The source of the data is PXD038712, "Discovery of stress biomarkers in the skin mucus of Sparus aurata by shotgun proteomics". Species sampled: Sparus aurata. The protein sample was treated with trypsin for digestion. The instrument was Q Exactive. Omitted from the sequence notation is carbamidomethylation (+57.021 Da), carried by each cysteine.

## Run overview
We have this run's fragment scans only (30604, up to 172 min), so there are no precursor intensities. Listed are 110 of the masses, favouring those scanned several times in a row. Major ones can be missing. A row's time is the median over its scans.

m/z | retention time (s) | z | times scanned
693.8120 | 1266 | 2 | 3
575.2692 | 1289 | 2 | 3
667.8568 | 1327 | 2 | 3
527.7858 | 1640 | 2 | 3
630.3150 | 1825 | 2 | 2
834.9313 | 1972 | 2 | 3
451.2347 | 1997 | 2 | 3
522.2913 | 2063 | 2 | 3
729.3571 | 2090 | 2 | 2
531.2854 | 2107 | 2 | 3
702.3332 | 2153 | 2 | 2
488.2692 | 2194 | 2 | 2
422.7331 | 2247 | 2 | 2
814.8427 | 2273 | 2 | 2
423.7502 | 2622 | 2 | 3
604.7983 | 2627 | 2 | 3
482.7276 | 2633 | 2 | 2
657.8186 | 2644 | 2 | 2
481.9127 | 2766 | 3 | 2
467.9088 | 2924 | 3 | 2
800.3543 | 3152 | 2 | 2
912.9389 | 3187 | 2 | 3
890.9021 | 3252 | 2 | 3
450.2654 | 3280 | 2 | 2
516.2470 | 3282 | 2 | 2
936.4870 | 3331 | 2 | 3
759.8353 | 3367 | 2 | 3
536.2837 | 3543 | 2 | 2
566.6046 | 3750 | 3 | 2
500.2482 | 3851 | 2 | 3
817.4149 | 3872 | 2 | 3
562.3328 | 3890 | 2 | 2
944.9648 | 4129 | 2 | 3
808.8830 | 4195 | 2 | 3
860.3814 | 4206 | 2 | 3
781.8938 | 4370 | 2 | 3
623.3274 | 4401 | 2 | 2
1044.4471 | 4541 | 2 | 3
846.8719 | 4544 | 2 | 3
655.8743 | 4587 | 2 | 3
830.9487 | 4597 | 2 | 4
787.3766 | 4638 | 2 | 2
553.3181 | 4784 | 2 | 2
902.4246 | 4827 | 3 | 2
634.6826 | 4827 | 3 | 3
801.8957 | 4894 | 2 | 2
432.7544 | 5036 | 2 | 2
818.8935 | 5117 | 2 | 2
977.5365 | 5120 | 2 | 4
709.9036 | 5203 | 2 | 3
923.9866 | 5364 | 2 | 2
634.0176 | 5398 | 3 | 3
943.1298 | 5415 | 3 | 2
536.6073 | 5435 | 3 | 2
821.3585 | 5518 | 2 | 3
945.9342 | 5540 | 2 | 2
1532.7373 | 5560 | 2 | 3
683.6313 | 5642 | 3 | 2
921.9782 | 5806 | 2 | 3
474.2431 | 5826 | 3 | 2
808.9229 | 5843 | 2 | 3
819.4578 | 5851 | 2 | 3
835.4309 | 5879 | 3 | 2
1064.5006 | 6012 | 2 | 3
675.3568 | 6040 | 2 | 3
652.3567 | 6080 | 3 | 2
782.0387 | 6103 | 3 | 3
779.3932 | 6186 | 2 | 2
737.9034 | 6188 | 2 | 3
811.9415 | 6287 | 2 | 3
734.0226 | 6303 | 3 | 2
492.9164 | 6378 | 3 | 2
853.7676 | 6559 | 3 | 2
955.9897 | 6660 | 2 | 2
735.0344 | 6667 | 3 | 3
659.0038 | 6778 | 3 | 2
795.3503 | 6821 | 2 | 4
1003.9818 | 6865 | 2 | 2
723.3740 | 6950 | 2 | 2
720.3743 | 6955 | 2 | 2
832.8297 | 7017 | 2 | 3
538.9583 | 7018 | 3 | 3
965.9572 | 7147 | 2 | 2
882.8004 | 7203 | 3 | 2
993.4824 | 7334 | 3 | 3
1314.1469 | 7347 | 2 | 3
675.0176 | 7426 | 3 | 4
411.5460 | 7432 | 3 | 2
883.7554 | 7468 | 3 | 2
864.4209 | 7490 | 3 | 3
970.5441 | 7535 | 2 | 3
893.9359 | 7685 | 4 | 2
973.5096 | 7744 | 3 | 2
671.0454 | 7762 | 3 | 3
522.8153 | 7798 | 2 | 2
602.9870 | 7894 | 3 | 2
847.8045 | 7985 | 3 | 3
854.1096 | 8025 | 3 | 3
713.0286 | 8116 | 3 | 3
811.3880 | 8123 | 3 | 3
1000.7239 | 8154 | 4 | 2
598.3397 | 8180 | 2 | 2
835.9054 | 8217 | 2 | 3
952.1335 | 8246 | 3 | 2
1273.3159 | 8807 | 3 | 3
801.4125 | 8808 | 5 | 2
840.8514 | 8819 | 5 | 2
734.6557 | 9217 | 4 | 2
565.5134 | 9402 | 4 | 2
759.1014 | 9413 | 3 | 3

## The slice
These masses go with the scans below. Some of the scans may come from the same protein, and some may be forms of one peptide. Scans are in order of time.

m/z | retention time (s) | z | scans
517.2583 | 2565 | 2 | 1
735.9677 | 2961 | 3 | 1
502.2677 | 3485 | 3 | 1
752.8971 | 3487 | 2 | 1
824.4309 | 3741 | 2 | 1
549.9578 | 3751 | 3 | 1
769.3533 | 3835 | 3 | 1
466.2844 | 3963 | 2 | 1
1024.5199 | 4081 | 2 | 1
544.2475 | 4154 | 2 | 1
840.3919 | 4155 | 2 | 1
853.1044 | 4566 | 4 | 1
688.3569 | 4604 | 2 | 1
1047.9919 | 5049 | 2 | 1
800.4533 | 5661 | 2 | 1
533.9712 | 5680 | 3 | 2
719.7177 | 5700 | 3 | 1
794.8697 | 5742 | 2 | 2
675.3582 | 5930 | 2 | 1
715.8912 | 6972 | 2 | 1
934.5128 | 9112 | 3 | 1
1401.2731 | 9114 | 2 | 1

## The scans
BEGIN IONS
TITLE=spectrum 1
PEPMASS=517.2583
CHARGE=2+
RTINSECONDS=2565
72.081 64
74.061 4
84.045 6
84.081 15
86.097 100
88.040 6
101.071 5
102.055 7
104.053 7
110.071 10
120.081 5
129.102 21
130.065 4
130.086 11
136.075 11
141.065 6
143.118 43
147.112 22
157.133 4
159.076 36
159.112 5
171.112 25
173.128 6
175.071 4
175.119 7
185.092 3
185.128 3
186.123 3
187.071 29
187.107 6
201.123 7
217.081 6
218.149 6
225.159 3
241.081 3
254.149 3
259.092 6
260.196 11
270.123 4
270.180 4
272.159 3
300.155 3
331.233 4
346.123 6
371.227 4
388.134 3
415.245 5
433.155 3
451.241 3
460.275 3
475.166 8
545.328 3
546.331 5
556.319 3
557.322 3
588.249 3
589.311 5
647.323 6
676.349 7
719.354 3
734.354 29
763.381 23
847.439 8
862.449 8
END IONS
Peaks accounted for: 147.112: y1 +K, 260.196: y2 +I, 647.323: y5 +EEE, 734.354: y6 +S, 847.439: y7 +L, 187.071: b2 +DA, 300.155: b3 +L, 129.102: y1-18, 130.086: y1-17, 371.227: y3-18, 88.040: a1, 159.076: a2, 272.159: a3, 346.123: internal SEE, 388.134: internal EEE, 475.166: internal SEEE, 84.045: E-18 immonium, 84.081: K-17 immonium, 86.097: L/I immonium, 102.055: E immonium
Peptide: DALSEEEIK
How sure: 99%
Could also be: nothing close
Another precursor seems to contribute: GLVSSEELAK (2+), giving 171.112: b2, 218.149: y2, 270.180: b3, 331.233: y3, 460.275: y4, 676.349: y6, 763.381: y7, 862.449: y8

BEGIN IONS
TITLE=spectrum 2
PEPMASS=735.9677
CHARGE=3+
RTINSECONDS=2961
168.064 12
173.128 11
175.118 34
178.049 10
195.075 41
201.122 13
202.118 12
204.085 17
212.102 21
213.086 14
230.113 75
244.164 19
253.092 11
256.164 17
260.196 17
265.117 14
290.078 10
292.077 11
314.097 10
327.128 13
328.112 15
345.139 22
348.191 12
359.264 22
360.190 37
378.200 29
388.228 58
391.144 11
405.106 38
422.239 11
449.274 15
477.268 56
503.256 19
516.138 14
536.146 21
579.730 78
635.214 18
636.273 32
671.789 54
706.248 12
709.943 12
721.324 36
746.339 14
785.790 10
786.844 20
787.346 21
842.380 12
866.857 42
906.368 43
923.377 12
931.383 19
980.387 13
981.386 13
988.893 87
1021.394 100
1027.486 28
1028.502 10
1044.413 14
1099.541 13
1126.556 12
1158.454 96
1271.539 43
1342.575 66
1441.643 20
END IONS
Peaks accounted for: 175.118: y1 +R, 388.228: y3 +VN, 503.256: y4 +D, 746.339: y6 +NE, 906.368: y7 +C, 1021.394: y8 +D, 1158.454: y9 +H, 579.730: y9^2, 1271.539: y10 +L, 636.273: y10^2, 1342.575: y11 +A, 671.789: y11^2, 1441.643: y12 +V, 721.324: y12^2, 786.844: y13^2 +M, 866.857: y14^2 +C, 931.383: y15^2 +E, 988.893: y16^2 +D, 230.113: b2 +TQ, 345.139: b3 +D, 980.387: y16-17^2, 1044.413: y17-17^2, 212.102: b2-18, 213.086: b2-17, 327.128: b3-18, 328.112: b3-17, 202.118: a2, 253.092: internal HD, 290.078: internal EC, 292.077: internal CM, 391.144: internal CMV, 405.106: internal DEC, 536.146: internal DECM, 787.346: y13^2 M+1
Peptide: TQDECMVALHDCNEDVNR
How sure: 99%
Could also be: nothing close

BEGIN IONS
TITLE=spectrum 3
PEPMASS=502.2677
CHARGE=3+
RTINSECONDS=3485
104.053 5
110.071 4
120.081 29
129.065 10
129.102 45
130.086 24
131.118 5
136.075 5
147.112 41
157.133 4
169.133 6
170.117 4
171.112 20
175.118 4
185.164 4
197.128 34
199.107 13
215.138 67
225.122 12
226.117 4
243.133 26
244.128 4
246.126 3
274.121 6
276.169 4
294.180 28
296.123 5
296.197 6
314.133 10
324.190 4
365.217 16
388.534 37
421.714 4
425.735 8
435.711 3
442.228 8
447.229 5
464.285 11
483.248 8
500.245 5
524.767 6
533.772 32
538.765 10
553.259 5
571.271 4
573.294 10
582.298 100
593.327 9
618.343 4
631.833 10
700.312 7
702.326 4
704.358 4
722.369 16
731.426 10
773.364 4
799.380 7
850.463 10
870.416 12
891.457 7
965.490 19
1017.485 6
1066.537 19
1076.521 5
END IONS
Peaks accounted for: 147.112: y1 +K, 294.180: y2 +F, 365.217: y3 +A, 464.285: y4 +V, 593.327: y5 +E, 722.369: y6 +E, 850.463: y7 +K, 425.735: y7^2, 965.490: y8 +D, 483.248: y8^2, 1066.537: y9 +T, 533.772: y9^2, 582.298: y10^2 +P, 388.534: y10^3, 631.833: y11^2 +V, 243.133: b2 +EI, 129.102: y1-18, 130.086: y1-17, 276.169: y2-18, 704.358: y6-18, 524.767: y9-18^2, 573.294: y10-18^2, 225.122: b2-18, 324.190: b3-18, 215.138: a2, 169.133: internal VP-28, 171.112: internal VA, 197.128: internal VP, 199.107: internal PT, 244.128: internal DK, 296.123: internal PTD-18, 314.133: internal PTD, 442.228: internal PTDK, 571.271: internal PTDKE, 700.312: internal PTDKEE, 120.081: F immonium
Peptide: EIVPTDKEEVAFK
How sure: 99%
Could also be: nothing close

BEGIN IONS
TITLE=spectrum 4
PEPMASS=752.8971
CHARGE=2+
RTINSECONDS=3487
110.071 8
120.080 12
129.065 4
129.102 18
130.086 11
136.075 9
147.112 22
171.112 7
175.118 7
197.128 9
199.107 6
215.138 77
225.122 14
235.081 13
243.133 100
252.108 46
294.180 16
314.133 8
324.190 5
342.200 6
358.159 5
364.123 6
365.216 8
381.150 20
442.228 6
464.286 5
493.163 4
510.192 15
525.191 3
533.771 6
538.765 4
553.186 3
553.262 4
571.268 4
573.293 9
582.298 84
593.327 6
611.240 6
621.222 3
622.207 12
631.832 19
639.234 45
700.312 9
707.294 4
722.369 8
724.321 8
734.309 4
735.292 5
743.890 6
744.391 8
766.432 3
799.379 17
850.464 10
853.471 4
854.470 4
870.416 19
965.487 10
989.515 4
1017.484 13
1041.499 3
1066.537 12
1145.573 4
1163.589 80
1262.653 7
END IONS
Same neutral mass as scan 3, in a different charge state and at about the same time. Shared peaks include that scan's y5, y6, y7, y8, y9, y9^2, y10^2 and y11^2.
Peaks accounted for: 147.112: y1 +K, 294.180: y2 +F, 365.216: y3 +A, 464.286: y4 +V, 593.327: y5 +E, 722.369: y6 +E, 850.464: y7 +K, 965.487: y8 +D, 1066.537: y9 +T, 533.771: y9^2, 1163.589: y10 +P, 582.298: y10^2, 1262.653: y11 +V, 631.832: y11^2, 243.133: b2 +EI, 342.200: b3 +V, 1041.499: b9, 129.102: y1-18, 130.086: y1-17, 1145.573: y10-18, 573.293: y10-18^2, 225.122: b2-18, 324.190: b3-18, 215.138: a2, 743.890: parent-18^2, 171.112: internal VA, 197.128: internal VP, 199.107: internal PT, 314.133: internal PTD, 358.159: internal EEV, 442.228: internal PTDK, 571.268: internal PTDKE, 700.312: internal PTDKEE, 120.080: F immonium, 744.391: parent-18^2 M+1
Peptide: EIVPTDKEEVAFK
How sure: 99%
Could also be: nothing close

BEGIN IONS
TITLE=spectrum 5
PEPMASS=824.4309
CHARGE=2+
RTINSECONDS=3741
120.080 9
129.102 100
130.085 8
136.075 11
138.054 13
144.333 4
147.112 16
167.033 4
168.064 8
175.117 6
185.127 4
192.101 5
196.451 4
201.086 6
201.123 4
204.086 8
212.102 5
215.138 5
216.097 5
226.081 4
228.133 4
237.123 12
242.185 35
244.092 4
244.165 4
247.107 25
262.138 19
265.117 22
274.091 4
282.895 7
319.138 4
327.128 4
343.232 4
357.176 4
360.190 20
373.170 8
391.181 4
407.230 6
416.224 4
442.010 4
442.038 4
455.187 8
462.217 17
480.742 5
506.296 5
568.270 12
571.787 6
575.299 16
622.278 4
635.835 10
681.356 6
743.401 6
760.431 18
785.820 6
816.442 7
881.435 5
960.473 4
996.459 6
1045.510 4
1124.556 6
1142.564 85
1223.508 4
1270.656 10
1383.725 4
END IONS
Peaks accounted for: 147.112: y1 +K, 262.138: y2 +D, 391.181: y3 +E, 462.217: y4 +A, 575.299: y5 +L, 816.442: y7 +QI, 1045.510: y9 +ND, 1142.564: y10 +P, 571.787: y10^2, 1270.656: y11 +K, 635.835: y11^2, 265.117: b2 +YT, 506.296: b4 +LK, 960.473: b8, 480.742: b8^2, 129.102: y1-18, 130.085: y1-17, 373.170: y3-18, 1124.556: y10-18, 247.107: b2-18, 360.190: b3-18, 237.123: a2, 185.127: internal LA, 201.086: internal AE, 212.102: internal PN, 215.138: internal TL, 216.097: internal DQ-28, 242.185: internal LK, 244.092: internal DQ, 327.128: internal PND, 343.232: internal TLK, 357.176: internal DQI, 455.187: internal PNDQ, 568.270: internal PNDQI, 681.356: internal PNDQIL, 136.075: Y immonium
Peptide: YTLKPNDQILAEDK
How sure: 99%
Could also be: nothing close

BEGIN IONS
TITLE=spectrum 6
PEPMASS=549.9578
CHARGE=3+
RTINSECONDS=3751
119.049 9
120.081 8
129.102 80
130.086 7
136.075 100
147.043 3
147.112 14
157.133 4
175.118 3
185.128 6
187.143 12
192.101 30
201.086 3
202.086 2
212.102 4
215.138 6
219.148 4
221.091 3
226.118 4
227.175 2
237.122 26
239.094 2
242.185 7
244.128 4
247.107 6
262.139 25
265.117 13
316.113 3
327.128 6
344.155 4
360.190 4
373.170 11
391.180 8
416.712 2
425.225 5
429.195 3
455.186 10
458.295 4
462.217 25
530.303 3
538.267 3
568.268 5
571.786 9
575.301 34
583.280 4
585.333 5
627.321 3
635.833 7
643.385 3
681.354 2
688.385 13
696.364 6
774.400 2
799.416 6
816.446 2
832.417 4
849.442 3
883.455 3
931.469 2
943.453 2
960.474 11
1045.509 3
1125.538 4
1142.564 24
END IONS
The same neutral mass as scan 5, in a different charge state and at about the same time. Recurring here: that scan's y3, y4, y5, y7, y9, y10, y10^2 and y11^2.
Peaks accounted for: 147.112: y1 +K, 262.139: y2 +D, 391.180: y3 +E, 462.217: y4 +A, 575.301: y5 +L, 688.385: y6 +I, 816.446: y7 +Q, 931.469: y8 +D, 1045.509: y9 +N, 1142.564: y10 +P, 571.786: y10^2, 635.833: y11^2 +K, 265.117: b2 +YT, 832.417: b7, 416.712: b7^2, 960.474: b8 +Q, 129.102: y1-18, 130.086: y1-17, 244.128: y2-18, 373.170: y3-18, 799.416: y7-17, 1125.538: y10-17, 627.321: y11-17^2, 247.107: b2-18, 360.190: b3-18, 585.333: b5-18, 943.453: b8-17, 237.122: a2, 157.133: internal LA-28, 185.128: internal LA, 187.143: internal TL-28, 201.086: internal AE, 212.102: internal PN, 215.138: internal TL, 227.175: internal IL, 242.185: internal LK, 316.113: internal AED, 327.128: internal PND, 429.195: internal LAED, 455.186: internal PNDQ, 568.268: internal PNDQI, 681.354: internal PNDQIL, 136.075: Y immonium
Peptide: YTLKPNDQILAEDK
How sure: 99%
Could also be: nothing close

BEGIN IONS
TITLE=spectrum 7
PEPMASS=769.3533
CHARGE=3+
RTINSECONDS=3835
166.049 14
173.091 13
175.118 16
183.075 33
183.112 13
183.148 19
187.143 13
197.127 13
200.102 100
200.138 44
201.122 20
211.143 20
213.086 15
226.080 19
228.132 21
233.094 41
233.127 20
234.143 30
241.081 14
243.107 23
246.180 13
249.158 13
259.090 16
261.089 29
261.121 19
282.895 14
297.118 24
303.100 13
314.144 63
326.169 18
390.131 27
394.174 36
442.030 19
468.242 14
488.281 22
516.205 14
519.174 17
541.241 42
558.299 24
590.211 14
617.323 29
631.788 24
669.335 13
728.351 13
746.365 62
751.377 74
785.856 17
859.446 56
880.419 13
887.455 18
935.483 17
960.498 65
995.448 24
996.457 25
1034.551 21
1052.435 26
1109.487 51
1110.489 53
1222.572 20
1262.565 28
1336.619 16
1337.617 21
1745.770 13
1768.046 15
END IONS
Peaks accounted for: 246.180: y2 +VK, 488.281: y4 +NQ, 617.323: y5 +E, 746.365: y6 +E, 859.446: y7 +L, 960.498: y8 +T, 751.377: y13^2, 261.089: b2 +ME, 390.131: b3 +E, 519.174: b4 +E, 590.211: b5 +A, 728.351: y6-18, 233.094: a2, 314.144: internal QGQ
Peptide: MEEEAQSQGQDLTLEENQVK
How sure: 99%
Could also be: nothing close

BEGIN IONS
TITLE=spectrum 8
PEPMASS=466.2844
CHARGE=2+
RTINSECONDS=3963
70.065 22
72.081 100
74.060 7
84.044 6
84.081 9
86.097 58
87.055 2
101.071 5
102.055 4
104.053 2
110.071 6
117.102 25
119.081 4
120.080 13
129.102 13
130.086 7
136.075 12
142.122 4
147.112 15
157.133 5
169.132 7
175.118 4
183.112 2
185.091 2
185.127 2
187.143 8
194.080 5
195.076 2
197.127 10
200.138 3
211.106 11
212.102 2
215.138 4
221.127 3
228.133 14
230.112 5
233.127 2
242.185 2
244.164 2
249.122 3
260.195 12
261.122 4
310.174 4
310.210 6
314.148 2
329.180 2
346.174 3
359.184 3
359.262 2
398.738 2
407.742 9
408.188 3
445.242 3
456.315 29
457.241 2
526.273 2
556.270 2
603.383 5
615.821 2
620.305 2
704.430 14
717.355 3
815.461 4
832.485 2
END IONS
Peaks accounted for: 147.112: y1 +K, 260.195: y2 +L, 359.262: y3 +V, 456.315: y4 +P, 603.383: y5 +F, 704.430: y6 +T, 832.485: y7 +Q, 228.133: b2 +VQ, 329.180: b3 +T, 129.102: y1-18, 130.086: y1-17, 242.185: y2-18, 815.461: y7-17, 407.742: y7-18^2, 211.106: b2-17, 556.270: b5-17, 200.138: a2, 169.132: internal PV-28, 197.127: internal PV, 212.102: internal QT-18, 221.127: internal TF-28, 230.112: internal QT, 249.122: internal TF, 310.210: internal PVL, 346.174: internal TFP, 445.242: internal TFPV, 70.065: P immonium, 72.081: V immonium, 74.060: T immonium, 84.044: Q-17 immonium, 84.081: K-17 immonium, 86.097: L/I immonium, 101.071: Q immonium, 120.080: F immonium
Peptide: VQTFPVLK
How sure: 99%
Could also be: nothing close

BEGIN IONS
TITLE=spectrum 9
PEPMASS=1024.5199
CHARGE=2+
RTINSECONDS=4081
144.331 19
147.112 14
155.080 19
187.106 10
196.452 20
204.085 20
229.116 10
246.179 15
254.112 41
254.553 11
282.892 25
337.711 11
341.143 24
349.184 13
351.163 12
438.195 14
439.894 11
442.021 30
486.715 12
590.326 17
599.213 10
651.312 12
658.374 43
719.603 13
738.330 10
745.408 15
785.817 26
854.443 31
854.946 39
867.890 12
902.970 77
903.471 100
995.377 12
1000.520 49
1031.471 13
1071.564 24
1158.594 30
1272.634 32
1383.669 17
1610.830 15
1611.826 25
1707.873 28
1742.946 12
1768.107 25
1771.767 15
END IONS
Peaks accounted for: 147.112: y1 +K, 246.179: y2 +V, 658.374: y6, 745.408: y7 +S, 903.471: y9 +AS, 1000.520: y10 +P, 1071.564: y11 +A, 1158.594: y12 +S, 1272.634: y13 +N, 1610.830: y16 +PLQ, 1707.873: y17 +P, 854.443: y17^2, 902.970: y18^2 +P, 341.143: b4, 438.195: b5 +P, 1383.669: y14-17, 1031.471: b11-17, 155.080: internal GP, 187.106: internal SV, 229.116: internal VE, 349.184: internal GPPP, 854.946: y17^2 M+1, 1611.826: y16 M+1
Peptide: DAGPPPLQNSAPASSPSVEVK
How sure: 99%
Could also be: nothing close

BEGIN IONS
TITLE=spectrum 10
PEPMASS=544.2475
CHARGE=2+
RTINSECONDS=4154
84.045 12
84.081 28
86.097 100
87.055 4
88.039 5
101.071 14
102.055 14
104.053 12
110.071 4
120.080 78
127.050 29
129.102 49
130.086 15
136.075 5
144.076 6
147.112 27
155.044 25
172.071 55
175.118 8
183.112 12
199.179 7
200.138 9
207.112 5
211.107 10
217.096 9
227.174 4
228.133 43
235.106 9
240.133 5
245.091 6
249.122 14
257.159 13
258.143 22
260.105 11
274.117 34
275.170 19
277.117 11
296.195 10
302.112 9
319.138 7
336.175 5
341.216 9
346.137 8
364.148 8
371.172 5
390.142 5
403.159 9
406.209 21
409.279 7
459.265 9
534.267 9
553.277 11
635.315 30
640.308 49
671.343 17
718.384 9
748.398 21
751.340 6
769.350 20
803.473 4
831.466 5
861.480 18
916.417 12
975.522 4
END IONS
Peaks accounted for: 147.112: y1 +K, 275.170: y2 +Q, 406.209: y3 +M, 553.277: y4 +F, 640.308: y5 +S, 769.350: y6 +E, 916.417: y7 +F, 172.071: b2 +GN, 319.138: b3 +F, 129.102: y1-18, 130.086: y1-17, 257.159: y2-18, 258.143: y2-17, 751.340: y6-18, 155.044: b2-17, 302.112: b3-17, 144.076: a2, 346.137: internal FES-18, 364.148: internal FES, 84.045: E-18 immonium, 84.081: K-17 immonium, 87.055: N immonium, 101.071: Q immonium, 102.055: E immonium, 104.053: M immonium, 120.080: F immonium
Peptide: GNFESFMQK
How sure: 99%
Could also be: nothing close
Another precursor seems to contribute: LNLLTCQVK (2+), giving 228.133: b2, 341.216: b3, 534.267: y4, 635.315: y5, 748.398: y6, 861.480: y7, 975.522: y8

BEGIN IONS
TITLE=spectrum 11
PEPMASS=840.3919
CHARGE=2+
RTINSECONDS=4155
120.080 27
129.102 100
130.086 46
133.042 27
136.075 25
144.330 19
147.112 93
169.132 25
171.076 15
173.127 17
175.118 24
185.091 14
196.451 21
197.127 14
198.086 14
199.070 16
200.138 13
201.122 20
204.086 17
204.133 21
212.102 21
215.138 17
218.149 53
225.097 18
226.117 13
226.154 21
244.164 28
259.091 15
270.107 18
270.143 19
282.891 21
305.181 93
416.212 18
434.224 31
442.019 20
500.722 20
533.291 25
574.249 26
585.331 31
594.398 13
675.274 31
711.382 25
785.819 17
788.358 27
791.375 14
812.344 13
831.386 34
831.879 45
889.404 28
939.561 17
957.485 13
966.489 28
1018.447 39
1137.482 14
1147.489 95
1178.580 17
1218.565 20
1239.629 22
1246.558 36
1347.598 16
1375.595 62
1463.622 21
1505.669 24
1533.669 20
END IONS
Peaks accounted for: 147.112: y1 +K, 218.149: y2 +A, 305.181: y3 +S, 434.224: y4 +E, 533.291: y5 +V, 791.375: y7 +EE, 675.274: b5, 788.358: b6 +L, 889.404: b7 +T, 1018.447: b8 +E, 1147.489: b9 +E, 574.249: b9^2, 1246.558: b10 +V, 1375.595: b11 +E, 1533.669: b13 +SA, 129.102: y1-18, 130.086: y1-17, 200.138: y2-18, 201.122: y2-17, 416.212: y4-18, 1505.669: y13-18, 500.722: b8-18^2, 1218.565: a10, 1347.598: a11, 831.386: parent-18^2, 831.879: parent-17^2, 197.127: internal LT-18, 215.138: internal LT, 259.091: internal EE
Peptide: RMEEELTEEVESAK
How sure: 99%
Could also be: nothing close

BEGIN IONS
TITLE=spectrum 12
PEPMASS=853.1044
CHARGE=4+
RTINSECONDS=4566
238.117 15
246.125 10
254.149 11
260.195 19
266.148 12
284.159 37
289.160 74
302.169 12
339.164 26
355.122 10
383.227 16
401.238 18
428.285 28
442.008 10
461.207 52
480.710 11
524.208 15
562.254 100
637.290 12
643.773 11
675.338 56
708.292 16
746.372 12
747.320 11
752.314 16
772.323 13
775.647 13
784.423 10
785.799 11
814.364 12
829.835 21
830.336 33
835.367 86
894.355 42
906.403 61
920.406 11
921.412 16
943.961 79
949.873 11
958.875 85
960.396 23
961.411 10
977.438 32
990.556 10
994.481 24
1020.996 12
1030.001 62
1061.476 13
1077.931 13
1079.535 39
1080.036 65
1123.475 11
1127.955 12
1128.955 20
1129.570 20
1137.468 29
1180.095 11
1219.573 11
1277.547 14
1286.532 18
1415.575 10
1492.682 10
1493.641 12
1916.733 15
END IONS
Peaks accounted for: 289.160: y2 +NR, 461.207: y4 +GD, 562.254: y5 +T, 675.338: y6 +I, 835.367: y7 +C, 906.403: y8 +A, 977.438: y9 +A, 1137.468: y10 +C, 1493.641: y14, 747.320: y14^2, 524.208: b5, 637.290: b6 +I, 752.314: b7 +D, 480.710: b9^2 +AH, 1123.475: b10 +Y, 1286.532: b11 +Y, 643.773: b11^2, 1415.575: b12 +E, 708.292: b12^2, 772.323: b13^2 +Q, 829.835: b14^2 +D, 894.355: b15^2 +E, 1916.733: b16 +E, 958.875: b16^2, 949.873: b16-18^2, 1077.931: b19-17^2, 1127.955: b20-18^2, 830.336: b14^2 M+1
Peptide: AEDAHIDAHYYEQDEEPTGTCAACITGDNR
How sure: 99%
Could also be: nothing close

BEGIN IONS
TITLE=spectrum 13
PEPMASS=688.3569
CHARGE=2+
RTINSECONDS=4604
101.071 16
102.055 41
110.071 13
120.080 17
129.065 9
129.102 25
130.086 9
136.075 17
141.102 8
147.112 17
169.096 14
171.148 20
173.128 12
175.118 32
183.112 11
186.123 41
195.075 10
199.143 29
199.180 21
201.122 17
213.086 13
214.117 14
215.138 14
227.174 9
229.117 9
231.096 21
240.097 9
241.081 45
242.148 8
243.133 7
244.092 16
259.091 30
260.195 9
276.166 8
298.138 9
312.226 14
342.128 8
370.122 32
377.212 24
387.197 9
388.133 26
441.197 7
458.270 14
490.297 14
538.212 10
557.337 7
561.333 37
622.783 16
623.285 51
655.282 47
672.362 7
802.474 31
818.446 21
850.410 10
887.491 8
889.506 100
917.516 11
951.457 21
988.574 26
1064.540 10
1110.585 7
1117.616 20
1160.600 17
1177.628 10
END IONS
Peaks accounted for: 175.118: y1 +R, 276.166: y2 +T, 377.212: y3 +T, 490.297: y4 +I, 561.333: y5 +A, 802.474: y7 +LQ, 889.506: y8 +S, 988.574: y9 +V, 1117.616: y10 +E, 259.091: b2 +EE, 388.133: b3 +E, 672.362: y6-17, 241.081: b2-18, 370.122: b3-18, 102.055: a1, 231.096: a2, 173.128: internal SL-28, 183.112: internal SL-18, 201.122: internal SL, 215.138: internal IT, 229.117: internal EV, 242.148: internal LQ, 101.071: Q immonium
Peptide: EEEVSLQAITTR
How sure: 99%
Could also be: nothing close

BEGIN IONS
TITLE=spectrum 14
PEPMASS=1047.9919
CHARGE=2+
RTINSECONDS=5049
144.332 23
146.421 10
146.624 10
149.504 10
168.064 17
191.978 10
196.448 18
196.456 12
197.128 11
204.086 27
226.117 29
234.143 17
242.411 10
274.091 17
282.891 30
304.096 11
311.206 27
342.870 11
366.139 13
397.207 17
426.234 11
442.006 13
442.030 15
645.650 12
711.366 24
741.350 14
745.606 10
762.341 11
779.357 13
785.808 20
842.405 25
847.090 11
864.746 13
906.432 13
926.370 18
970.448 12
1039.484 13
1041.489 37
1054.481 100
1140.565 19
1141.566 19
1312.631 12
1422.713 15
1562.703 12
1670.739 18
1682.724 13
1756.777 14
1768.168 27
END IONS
Peaks accounted for: 234.143: y2 +SK, 397.207: y3 +Y, 711.366: y7, 842.405: y8 +M, 1054.481: y10 +PD, 1756.777: y19, 226.117: b3 +APG, 426.234: b5 +LS, 741.350: b9, 1041.489: b13, 1039.484: parent-17^2, 304.096: internal DMG
Peptide: APGLSGSGNSGGVPDMGGSIYSK
How sure: 90%
Could also be: nothing close

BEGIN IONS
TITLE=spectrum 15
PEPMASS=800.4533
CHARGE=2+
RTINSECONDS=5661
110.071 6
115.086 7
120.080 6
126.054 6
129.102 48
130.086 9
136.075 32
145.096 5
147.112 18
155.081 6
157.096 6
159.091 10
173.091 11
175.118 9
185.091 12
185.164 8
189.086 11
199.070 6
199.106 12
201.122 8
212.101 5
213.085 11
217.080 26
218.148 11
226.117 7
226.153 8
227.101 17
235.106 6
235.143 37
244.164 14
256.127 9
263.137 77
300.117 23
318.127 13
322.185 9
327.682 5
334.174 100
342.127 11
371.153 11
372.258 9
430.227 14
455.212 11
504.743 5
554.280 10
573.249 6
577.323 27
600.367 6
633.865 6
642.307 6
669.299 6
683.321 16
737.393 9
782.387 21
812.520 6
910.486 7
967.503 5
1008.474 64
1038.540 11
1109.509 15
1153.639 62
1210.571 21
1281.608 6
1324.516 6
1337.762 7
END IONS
Peaks accounted for: 147.112: y1 +K, 244.164: y2 +P, 372.258: y3 +K, 600.367: y5 +EV, 812.520: y7 +LV, 1153.639: y10 +PED, 577.323: y10^2, 633.865: y11^2 +L, 1337.762: y12 +A, 263.137: b2 +VY, 334.174: b3 +A, 129.102: y1-18, 130.086: y1-17, 226.153: y2-18, 235.143: a2, 199.106: internal PE-28, 227.101: internal PE, 235.106: internal YA, 342.127: internal PED, 455.212: internal LPED, 554.280: internal PEDLV, 683.321: internal PEDLVE, 136.075: Y immonium
Peptide: VYALPEDLVEVKPK
How sure: 99%
Could also be: nothing close

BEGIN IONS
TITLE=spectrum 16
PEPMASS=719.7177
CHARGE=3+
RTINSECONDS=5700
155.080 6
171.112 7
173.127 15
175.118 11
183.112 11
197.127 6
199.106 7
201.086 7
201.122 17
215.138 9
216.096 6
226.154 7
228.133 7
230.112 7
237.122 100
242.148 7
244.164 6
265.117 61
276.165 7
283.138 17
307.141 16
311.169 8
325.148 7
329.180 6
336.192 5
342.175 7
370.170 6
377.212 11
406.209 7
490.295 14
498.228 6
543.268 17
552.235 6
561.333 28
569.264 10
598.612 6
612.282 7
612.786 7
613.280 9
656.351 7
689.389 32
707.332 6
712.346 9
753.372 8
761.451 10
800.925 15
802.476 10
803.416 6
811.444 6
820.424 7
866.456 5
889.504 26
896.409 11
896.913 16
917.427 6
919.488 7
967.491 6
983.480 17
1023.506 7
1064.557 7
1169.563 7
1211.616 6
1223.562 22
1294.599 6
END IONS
Against scan 13, the neutral mass is about 781.43 Da heavier. The peaks in common include scan 13's y1, y2, y3, y4, y5, y7 and y8. Moved by the same mass: that scan's b3 to 1169.563 (b10 here).
Peaks accounted for: 175.118: y1 +R, 276.165: y2 +T, 377.212: y3 +T, 490.295: y4 +I, 561.333: y5 +A, 689.389: y6 +Q, 802.476: y7 +L, 889.504: y8 +S, 800.925: y14^2, 201.122: b2 +VT, 329.180: b3 +Q, 1169.563: b10, 336.192: y6-18^2, 183.112: b2-18, 311.169: b3-18, 173.127: a2, 613.280: internal PKEEE, 712.346: internal PKEEEV
Peptide: VTQLDPKEEEVSLQAITTR
How sure: 99%
Could also be: nothing close

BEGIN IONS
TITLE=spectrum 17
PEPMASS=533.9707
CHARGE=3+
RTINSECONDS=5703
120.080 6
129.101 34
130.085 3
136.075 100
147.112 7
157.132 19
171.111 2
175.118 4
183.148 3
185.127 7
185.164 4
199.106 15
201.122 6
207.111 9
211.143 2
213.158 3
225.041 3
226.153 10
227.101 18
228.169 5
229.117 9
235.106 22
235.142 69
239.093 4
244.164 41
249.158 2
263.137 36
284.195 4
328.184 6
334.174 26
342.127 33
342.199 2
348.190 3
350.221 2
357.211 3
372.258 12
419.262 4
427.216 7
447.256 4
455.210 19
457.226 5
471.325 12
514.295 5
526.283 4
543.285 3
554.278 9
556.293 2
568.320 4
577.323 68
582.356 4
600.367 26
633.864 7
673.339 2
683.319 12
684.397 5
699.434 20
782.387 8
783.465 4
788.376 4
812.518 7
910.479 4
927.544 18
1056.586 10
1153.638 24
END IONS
Same neutral mass as scan 15, at another charge. Recurring here: that scan's y1, y2, y3, y5, y7, y10, y10^2 and y11^2.
Peaks accounted for: 147.112: y1 +K, 244.164: y2 +P, 372.258: y3 +K, 471.325: y4 +V, 600.367: y5 +E, 699.434: y6 +V, 350.221: y6^2, 812.518: y7 +L, 927.544: y8 +D, 1056.586: y9 +E, 1153.638: y10 +P, 577.323: y10^2, 633.864: y11^2 +L, 263.137: b2 +VY, 334.174: b3 +A, 447.256: b4 +L, 788.376: b7 +PED, 129.101: y1-18, 130.085: y1-17, 226.153: y2-18, 582.356: y5-18, 568.320: y10-18^2, 235.142: a2, 419.262: a4, 157.132: internal AL-28, 183.148: internal LP-28, 185.127: internal AL, 185.164: internal LV-28, 199.106: internal PE-28, 201.122: internal DL-28, 207.111: internal YA-28, 211.143: internal LP, 213.158: internal LV, 227.101: internal PE, 228.169: internal VK, 229.117: internal DL, 235.106: internal YA, 328.184: internal DLV, 342.127: internal PED, 342.199: internal LVE, 348.190: internal YAL, 357.211: internal EVK, 455.210: internal LPED, 457.226: internal EDLV, 554.278: internal PEDLV, 683.319: internal PEDLVE, 136.075: Y immonium
Peptide: VYALPEDLVEVKPK
How sure: 99%
Could also be: nothing close

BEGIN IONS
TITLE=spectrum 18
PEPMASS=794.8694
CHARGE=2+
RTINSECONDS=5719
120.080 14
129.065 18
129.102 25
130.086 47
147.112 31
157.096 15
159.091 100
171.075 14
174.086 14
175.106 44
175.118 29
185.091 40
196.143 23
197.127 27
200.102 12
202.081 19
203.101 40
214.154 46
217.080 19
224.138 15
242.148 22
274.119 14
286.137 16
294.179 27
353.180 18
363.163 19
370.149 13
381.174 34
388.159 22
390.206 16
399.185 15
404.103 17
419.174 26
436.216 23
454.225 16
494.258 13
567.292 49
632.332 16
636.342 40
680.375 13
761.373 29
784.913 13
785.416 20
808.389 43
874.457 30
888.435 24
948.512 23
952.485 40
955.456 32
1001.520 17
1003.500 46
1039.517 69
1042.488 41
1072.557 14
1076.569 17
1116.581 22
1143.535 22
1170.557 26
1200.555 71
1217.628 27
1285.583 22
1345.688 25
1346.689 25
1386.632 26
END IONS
Peaks accounted for: 147.112: y1 +K, 294.179: y2 +F, 567.292: y4 +CL, 680.375: y5 +I, 952.485: y8 +GNT, 1039.517: y9 +S, 1170.557: y10 +M, 1285.583: y11 +D, 1386.632: y12 +T, 203.101: b2 +TT, 419.174: b4 +TD, 129.102: y1-18, 130.086: y1-17, 185.091: b2-18, 286.137: b3-18, 175.106: a2, 120.080: F immonium
Peptide: TTTDMSGNTICLFK
How sure: 99%
Could also be: nothing close
Another precursor seems to contribute: QIQTLEIELESQR (2+), giving 175.118: y1, 242.148: b2, 390.206: y3, 632.332: y5, 761.373: y6, 874.457: y7, 1003.500: y8, 1116.581: y9, 1217.628: y10, 1345.688: y11

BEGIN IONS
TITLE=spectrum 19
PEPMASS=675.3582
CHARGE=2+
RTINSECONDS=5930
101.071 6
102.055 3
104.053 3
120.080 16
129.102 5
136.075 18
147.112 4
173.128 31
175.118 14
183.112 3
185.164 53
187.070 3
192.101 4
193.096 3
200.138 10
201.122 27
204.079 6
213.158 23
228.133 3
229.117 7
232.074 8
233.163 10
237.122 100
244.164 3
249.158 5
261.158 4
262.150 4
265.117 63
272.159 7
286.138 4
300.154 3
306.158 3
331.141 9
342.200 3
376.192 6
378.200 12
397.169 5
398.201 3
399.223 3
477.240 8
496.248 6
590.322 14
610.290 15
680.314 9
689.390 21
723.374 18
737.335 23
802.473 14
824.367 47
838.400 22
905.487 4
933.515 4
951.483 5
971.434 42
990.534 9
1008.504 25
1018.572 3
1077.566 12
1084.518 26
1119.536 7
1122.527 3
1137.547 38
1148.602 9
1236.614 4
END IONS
Peaks accounted for: 175.118: y1 +R, 262.150: y2 +S, 496.248: y4 +SF, 610.290: y5 +N, 723.374: y6 +I, 838.400: y7 +D, 951.483: y8 +L, 1008.504: y9 +G, 1137.547: y10 +E, 1236.614: y11 +V, 213.158: b2 +IV, 342.200: b3 +E, 399.223: b4 +G, 1119.536: y10-18, 185.164: a2, 286.138: internal VEG, 300.154: internal EGL, 102.055: E immonium, 120.080: F immonium
Peptide: IVEGLDINSFSR
How sure: 99%
Could also be: nothing close

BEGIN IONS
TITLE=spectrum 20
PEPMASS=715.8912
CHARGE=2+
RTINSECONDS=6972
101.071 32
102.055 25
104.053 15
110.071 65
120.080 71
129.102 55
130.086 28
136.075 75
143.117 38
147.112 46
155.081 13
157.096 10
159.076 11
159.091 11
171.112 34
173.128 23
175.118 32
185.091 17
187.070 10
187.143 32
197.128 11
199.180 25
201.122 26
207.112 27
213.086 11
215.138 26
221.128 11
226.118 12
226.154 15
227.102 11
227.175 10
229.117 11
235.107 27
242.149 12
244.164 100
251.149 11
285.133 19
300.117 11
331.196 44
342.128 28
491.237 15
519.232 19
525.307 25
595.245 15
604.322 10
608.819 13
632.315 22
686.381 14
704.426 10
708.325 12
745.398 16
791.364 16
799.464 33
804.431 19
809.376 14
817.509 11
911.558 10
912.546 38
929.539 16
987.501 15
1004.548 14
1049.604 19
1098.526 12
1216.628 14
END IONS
Peaks accounted for: 147.112: y1 +K, 244.164: y2 +P, 331.196: y3 +S, 686.381: y6 +NQI, 799.464: y7 +L, 912.546: y8 +L, 1049.604: y9 +H, 525.307: y9^2, 235.107: b2 +AY, 519.232: b4 +FH, 632.315: b5 +L, 745.398: b6 +L, 987.501: b8 +NQ, 129.102: y1-18, 130.086: y1-17, 226.154: y2-18, 207.112: a2, 491.237: a4, 604.322: a5, 157.096: internal SP-28, 173.128: internal IS-28, 185.091: internal SP, 199.180: internal LL-28, 201.122: internal IS, 227.175: internal LL, 242.149: internal QI, 251.149: internal HL, 285.133: internal FH, 101.071: Q immonium, 110.071: H immonium, 120.080: F immonium, 136.075: Y immonium
Peptide: AYFHLLNQISPK
How sure: 99%
Could also be: nothing close

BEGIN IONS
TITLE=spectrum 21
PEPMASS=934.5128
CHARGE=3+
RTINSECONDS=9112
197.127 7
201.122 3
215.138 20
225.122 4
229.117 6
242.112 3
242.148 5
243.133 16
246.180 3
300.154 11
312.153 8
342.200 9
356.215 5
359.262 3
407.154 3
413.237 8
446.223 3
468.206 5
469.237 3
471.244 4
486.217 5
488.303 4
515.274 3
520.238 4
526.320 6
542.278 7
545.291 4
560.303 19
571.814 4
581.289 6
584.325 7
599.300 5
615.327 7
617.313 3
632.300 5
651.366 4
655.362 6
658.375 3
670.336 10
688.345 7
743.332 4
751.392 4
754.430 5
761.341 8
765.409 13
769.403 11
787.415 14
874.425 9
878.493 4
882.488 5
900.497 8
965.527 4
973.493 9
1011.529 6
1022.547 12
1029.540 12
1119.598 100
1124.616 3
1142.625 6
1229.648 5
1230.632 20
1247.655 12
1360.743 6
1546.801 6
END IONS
Peaks accounted for: 246.180: y2 +VK, 359.262: y3 +L, 488.303: y4 +E, 651.366: y5 +Y, 765.409: y6 +N, 878.493: y7 +I, 965.527: y8 +S, 1022.547: y9 +G, 1119.598: y10 +P, 560.303: y10^2, 1247.655: y11 +Q, 1360.743: y12 +I, 1546.801: y14 +DA, 243.133: b2 +EI, 617.313: b6, 688.345: b7 +A, 787.415: b8 +V, 900.497: b9 +L, 1029.540: b10 +E, 1142.625: b11 +L, 1229.648: y11-18, 1230.632: y11-17, 615.327: y11-18^2, 225.122: b2-18, 312.153: b3-18, 486.217: b5-18, 599.300: b6-18, 670.336: b7-18, 769.403: b8-18, 882.488: b9-18, 1011.529: b10-18, 1124.616: b11-18, 215.138: a2, 201.122: internal IS, 229.117: internal ID, 242.112: internal PGS, 242.148: internal IQ, 300.154: internal IDA, 342.200: internal VLE, 356.215: internal LEL, 407.154: internal NYE, 413.237: internal AVLE, 469.237: internal PGSIN, 471.244: internal ELID, 520.238: internal INYE, 632.300: internal PGSINY
Peptide: EISSSLAVLELIDAIQPGSINYELVK
How sure: 99%
Could also be: nothing close

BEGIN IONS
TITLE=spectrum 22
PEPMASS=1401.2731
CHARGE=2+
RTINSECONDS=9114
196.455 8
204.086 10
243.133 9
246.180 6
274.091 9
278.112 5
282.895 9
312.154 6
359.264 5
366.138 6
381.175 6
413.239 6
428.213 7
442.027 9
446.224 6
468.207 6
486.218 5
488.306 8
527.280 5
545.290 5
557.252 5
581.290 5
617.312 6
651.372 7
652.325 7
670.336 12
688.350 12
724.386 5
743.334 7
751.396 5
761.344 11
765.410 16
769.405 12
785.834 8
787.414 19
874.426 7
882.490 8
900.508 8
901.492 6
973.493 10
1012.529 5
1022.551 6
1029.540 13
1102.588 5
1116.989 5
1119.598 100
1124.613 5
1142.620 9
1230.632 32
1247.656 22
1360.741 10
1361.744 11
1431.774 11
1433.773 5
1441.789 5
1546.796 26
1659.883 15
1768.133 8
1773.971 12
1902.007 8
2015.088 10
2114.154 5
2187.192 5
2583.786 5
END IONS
The same neutral mass as scan 21, in a different charge state and at about the same time. Recurring here: that scan's y4, y5, y6, y9, y10, y11, y12 and y14.
Peaks accounted for: 246.180: y2 +VK, 359.264: y3 +L, 488.306: y4 +E, 651.372: y5 +Y, 765.410: y6 +N, 1022.551: y9 +GSI, 1119.598: y10 +P, 1247.656: y11 +Q, 1360.741: y12 +I, 1431.774: y13 +A, 1546.796: y14 +D, 1659.883: y15 +I, 1902.007: y17 +EL, 2015.088: y18 +L, 2114.154: y19 +V, 243.133: b2 +EI, 617.312: b6, 688.350: b7 +A, 787.414: b8 +V, 900.508: b9 +L, 1029.540: b10 +E, 1142.620: b11 +L, 1441.789: b14 +IDA, 1102.588: y10-17, 1230.632: y11-17, 312.154: b3-18, 486.218: b5-18, 670.336: b7-18, 769.405: b8-18, 882.490: b9-18, 1124.613: b11-18, 278.112: internal NY, 413.239: internal AVLE, 428.213: internal DAIQ, 1361.744: y12 M+1
Peptide: EISSSLAVLELIDAIQPGSINYELVK
How sure: 90%
Could also be: nothing close

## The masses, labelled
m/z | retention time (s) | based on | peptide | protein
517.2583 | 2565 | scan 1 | DALSEEEIK | SMC1A
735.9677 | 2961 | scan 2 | TQDECMVALHDCNEDVNR | Ubiquitin associated protein 2b (A0A671VN86)
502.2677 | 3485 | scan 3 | EIVPTDKEEVAFK | MDH1
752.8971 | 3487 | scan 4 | EIVPTDKEEVAFK | MDH1
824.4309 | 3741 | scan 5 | YTLKPNDQILAEDK | ADK
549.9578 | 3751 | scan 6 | YTLKPNDQILAEDK | ADK
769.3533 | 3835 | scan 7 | MEEEAQSQGQDLTLEENQVK | SMC1A
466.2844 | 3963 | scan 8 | VQTFPVLK | ADK
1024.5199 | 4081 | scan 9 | DAGPPPLQNSAPASSPSVEVK | Ubiquitin associated protein 2b (A0A671VN86)
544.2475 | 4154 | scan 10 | GNFESFMQK | GFPT2
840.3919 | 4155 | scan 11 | RMEEELTEEVESAK | SMC1A
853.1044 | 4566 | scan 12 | AEDAHIDAHYYEQDEEPTGTCAACITGDNR | ADK
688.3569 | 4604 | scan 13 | EEEVSLQAITTR | WASF2
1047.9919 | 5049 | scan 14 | APGLSGSGNSGGVPDMGGSIYSK | Ubiquitin associated protein 2b (A0A671VN86)
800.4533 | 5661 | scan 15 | VYALPEDLVEVKPK | PLS3
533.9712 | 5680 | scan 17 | VYALPEDLVEVKPK | PLS3
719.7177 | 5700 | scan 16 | VTQLDPKEEEVSLQAITTR | WASF2
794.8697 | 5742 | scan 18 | TTTDMSGNTICLFK | GFPT2
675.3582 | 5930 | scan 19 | IVEGLDINSFSR | MDH1
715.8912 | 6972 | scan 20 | AYFHLLNQISPK | PLS3
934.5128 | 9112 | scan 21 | EISSSLAVLELIDAIQPGSINYELVK | PLS3
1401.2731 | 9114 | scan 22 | EISSSLAVLELIDAIQPGSINYELVK | PLS3

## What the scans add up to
- Scans 1, 7 and 11: 3 peptides of Structural maintenance of chromosomes protein (SMC1A, A0A671XB76). These scans cover residues 354-373, 454-467 and 991-999 of its 1231 residues.
- Scans 2, 9 and 14: 3 peptides of Ubiquitin associated protein 2b (LOC115581831, A0A671VN86). These scans cover residues 66-83, 390-410 and 1067-1089 of its 1186 residues.
- Scans 3, 4 and 19: 2 peptides of Malate dehydrogenase (MDH1, A0A671TZV7). These scans cover residues 78-90 and 310-321 of its 344 residues.
- Scans 5, 6, 8 and 12: 3 peptides of adenosine kinase (ADK, A0A671YU26). These scans cover residues 57-70, 129-158 and 305-312 of its 405 residues.
- Scans 10 and 18: 2 peptides of glutamine--fructose-6-phosphate transaminase (isomerizing) (GFPT2, A0A671WFI5). These scans cover residues 48-61 and 323-331 of its 685 residues.
- Scans 13 and 16: 2 peptides of Wiskott-Aldrich syndrome protein family member (WASF2, A0A671UCB4). These scans cover residues 80-98 of its 485 residues.
- Scans 15, 17, 20, 21 and 22: 3 peptides of Plastin-3 (PLS3, A0A671X3K8). These scans cover residues 297-308, 544-569 and 596-609 of its 627 residues.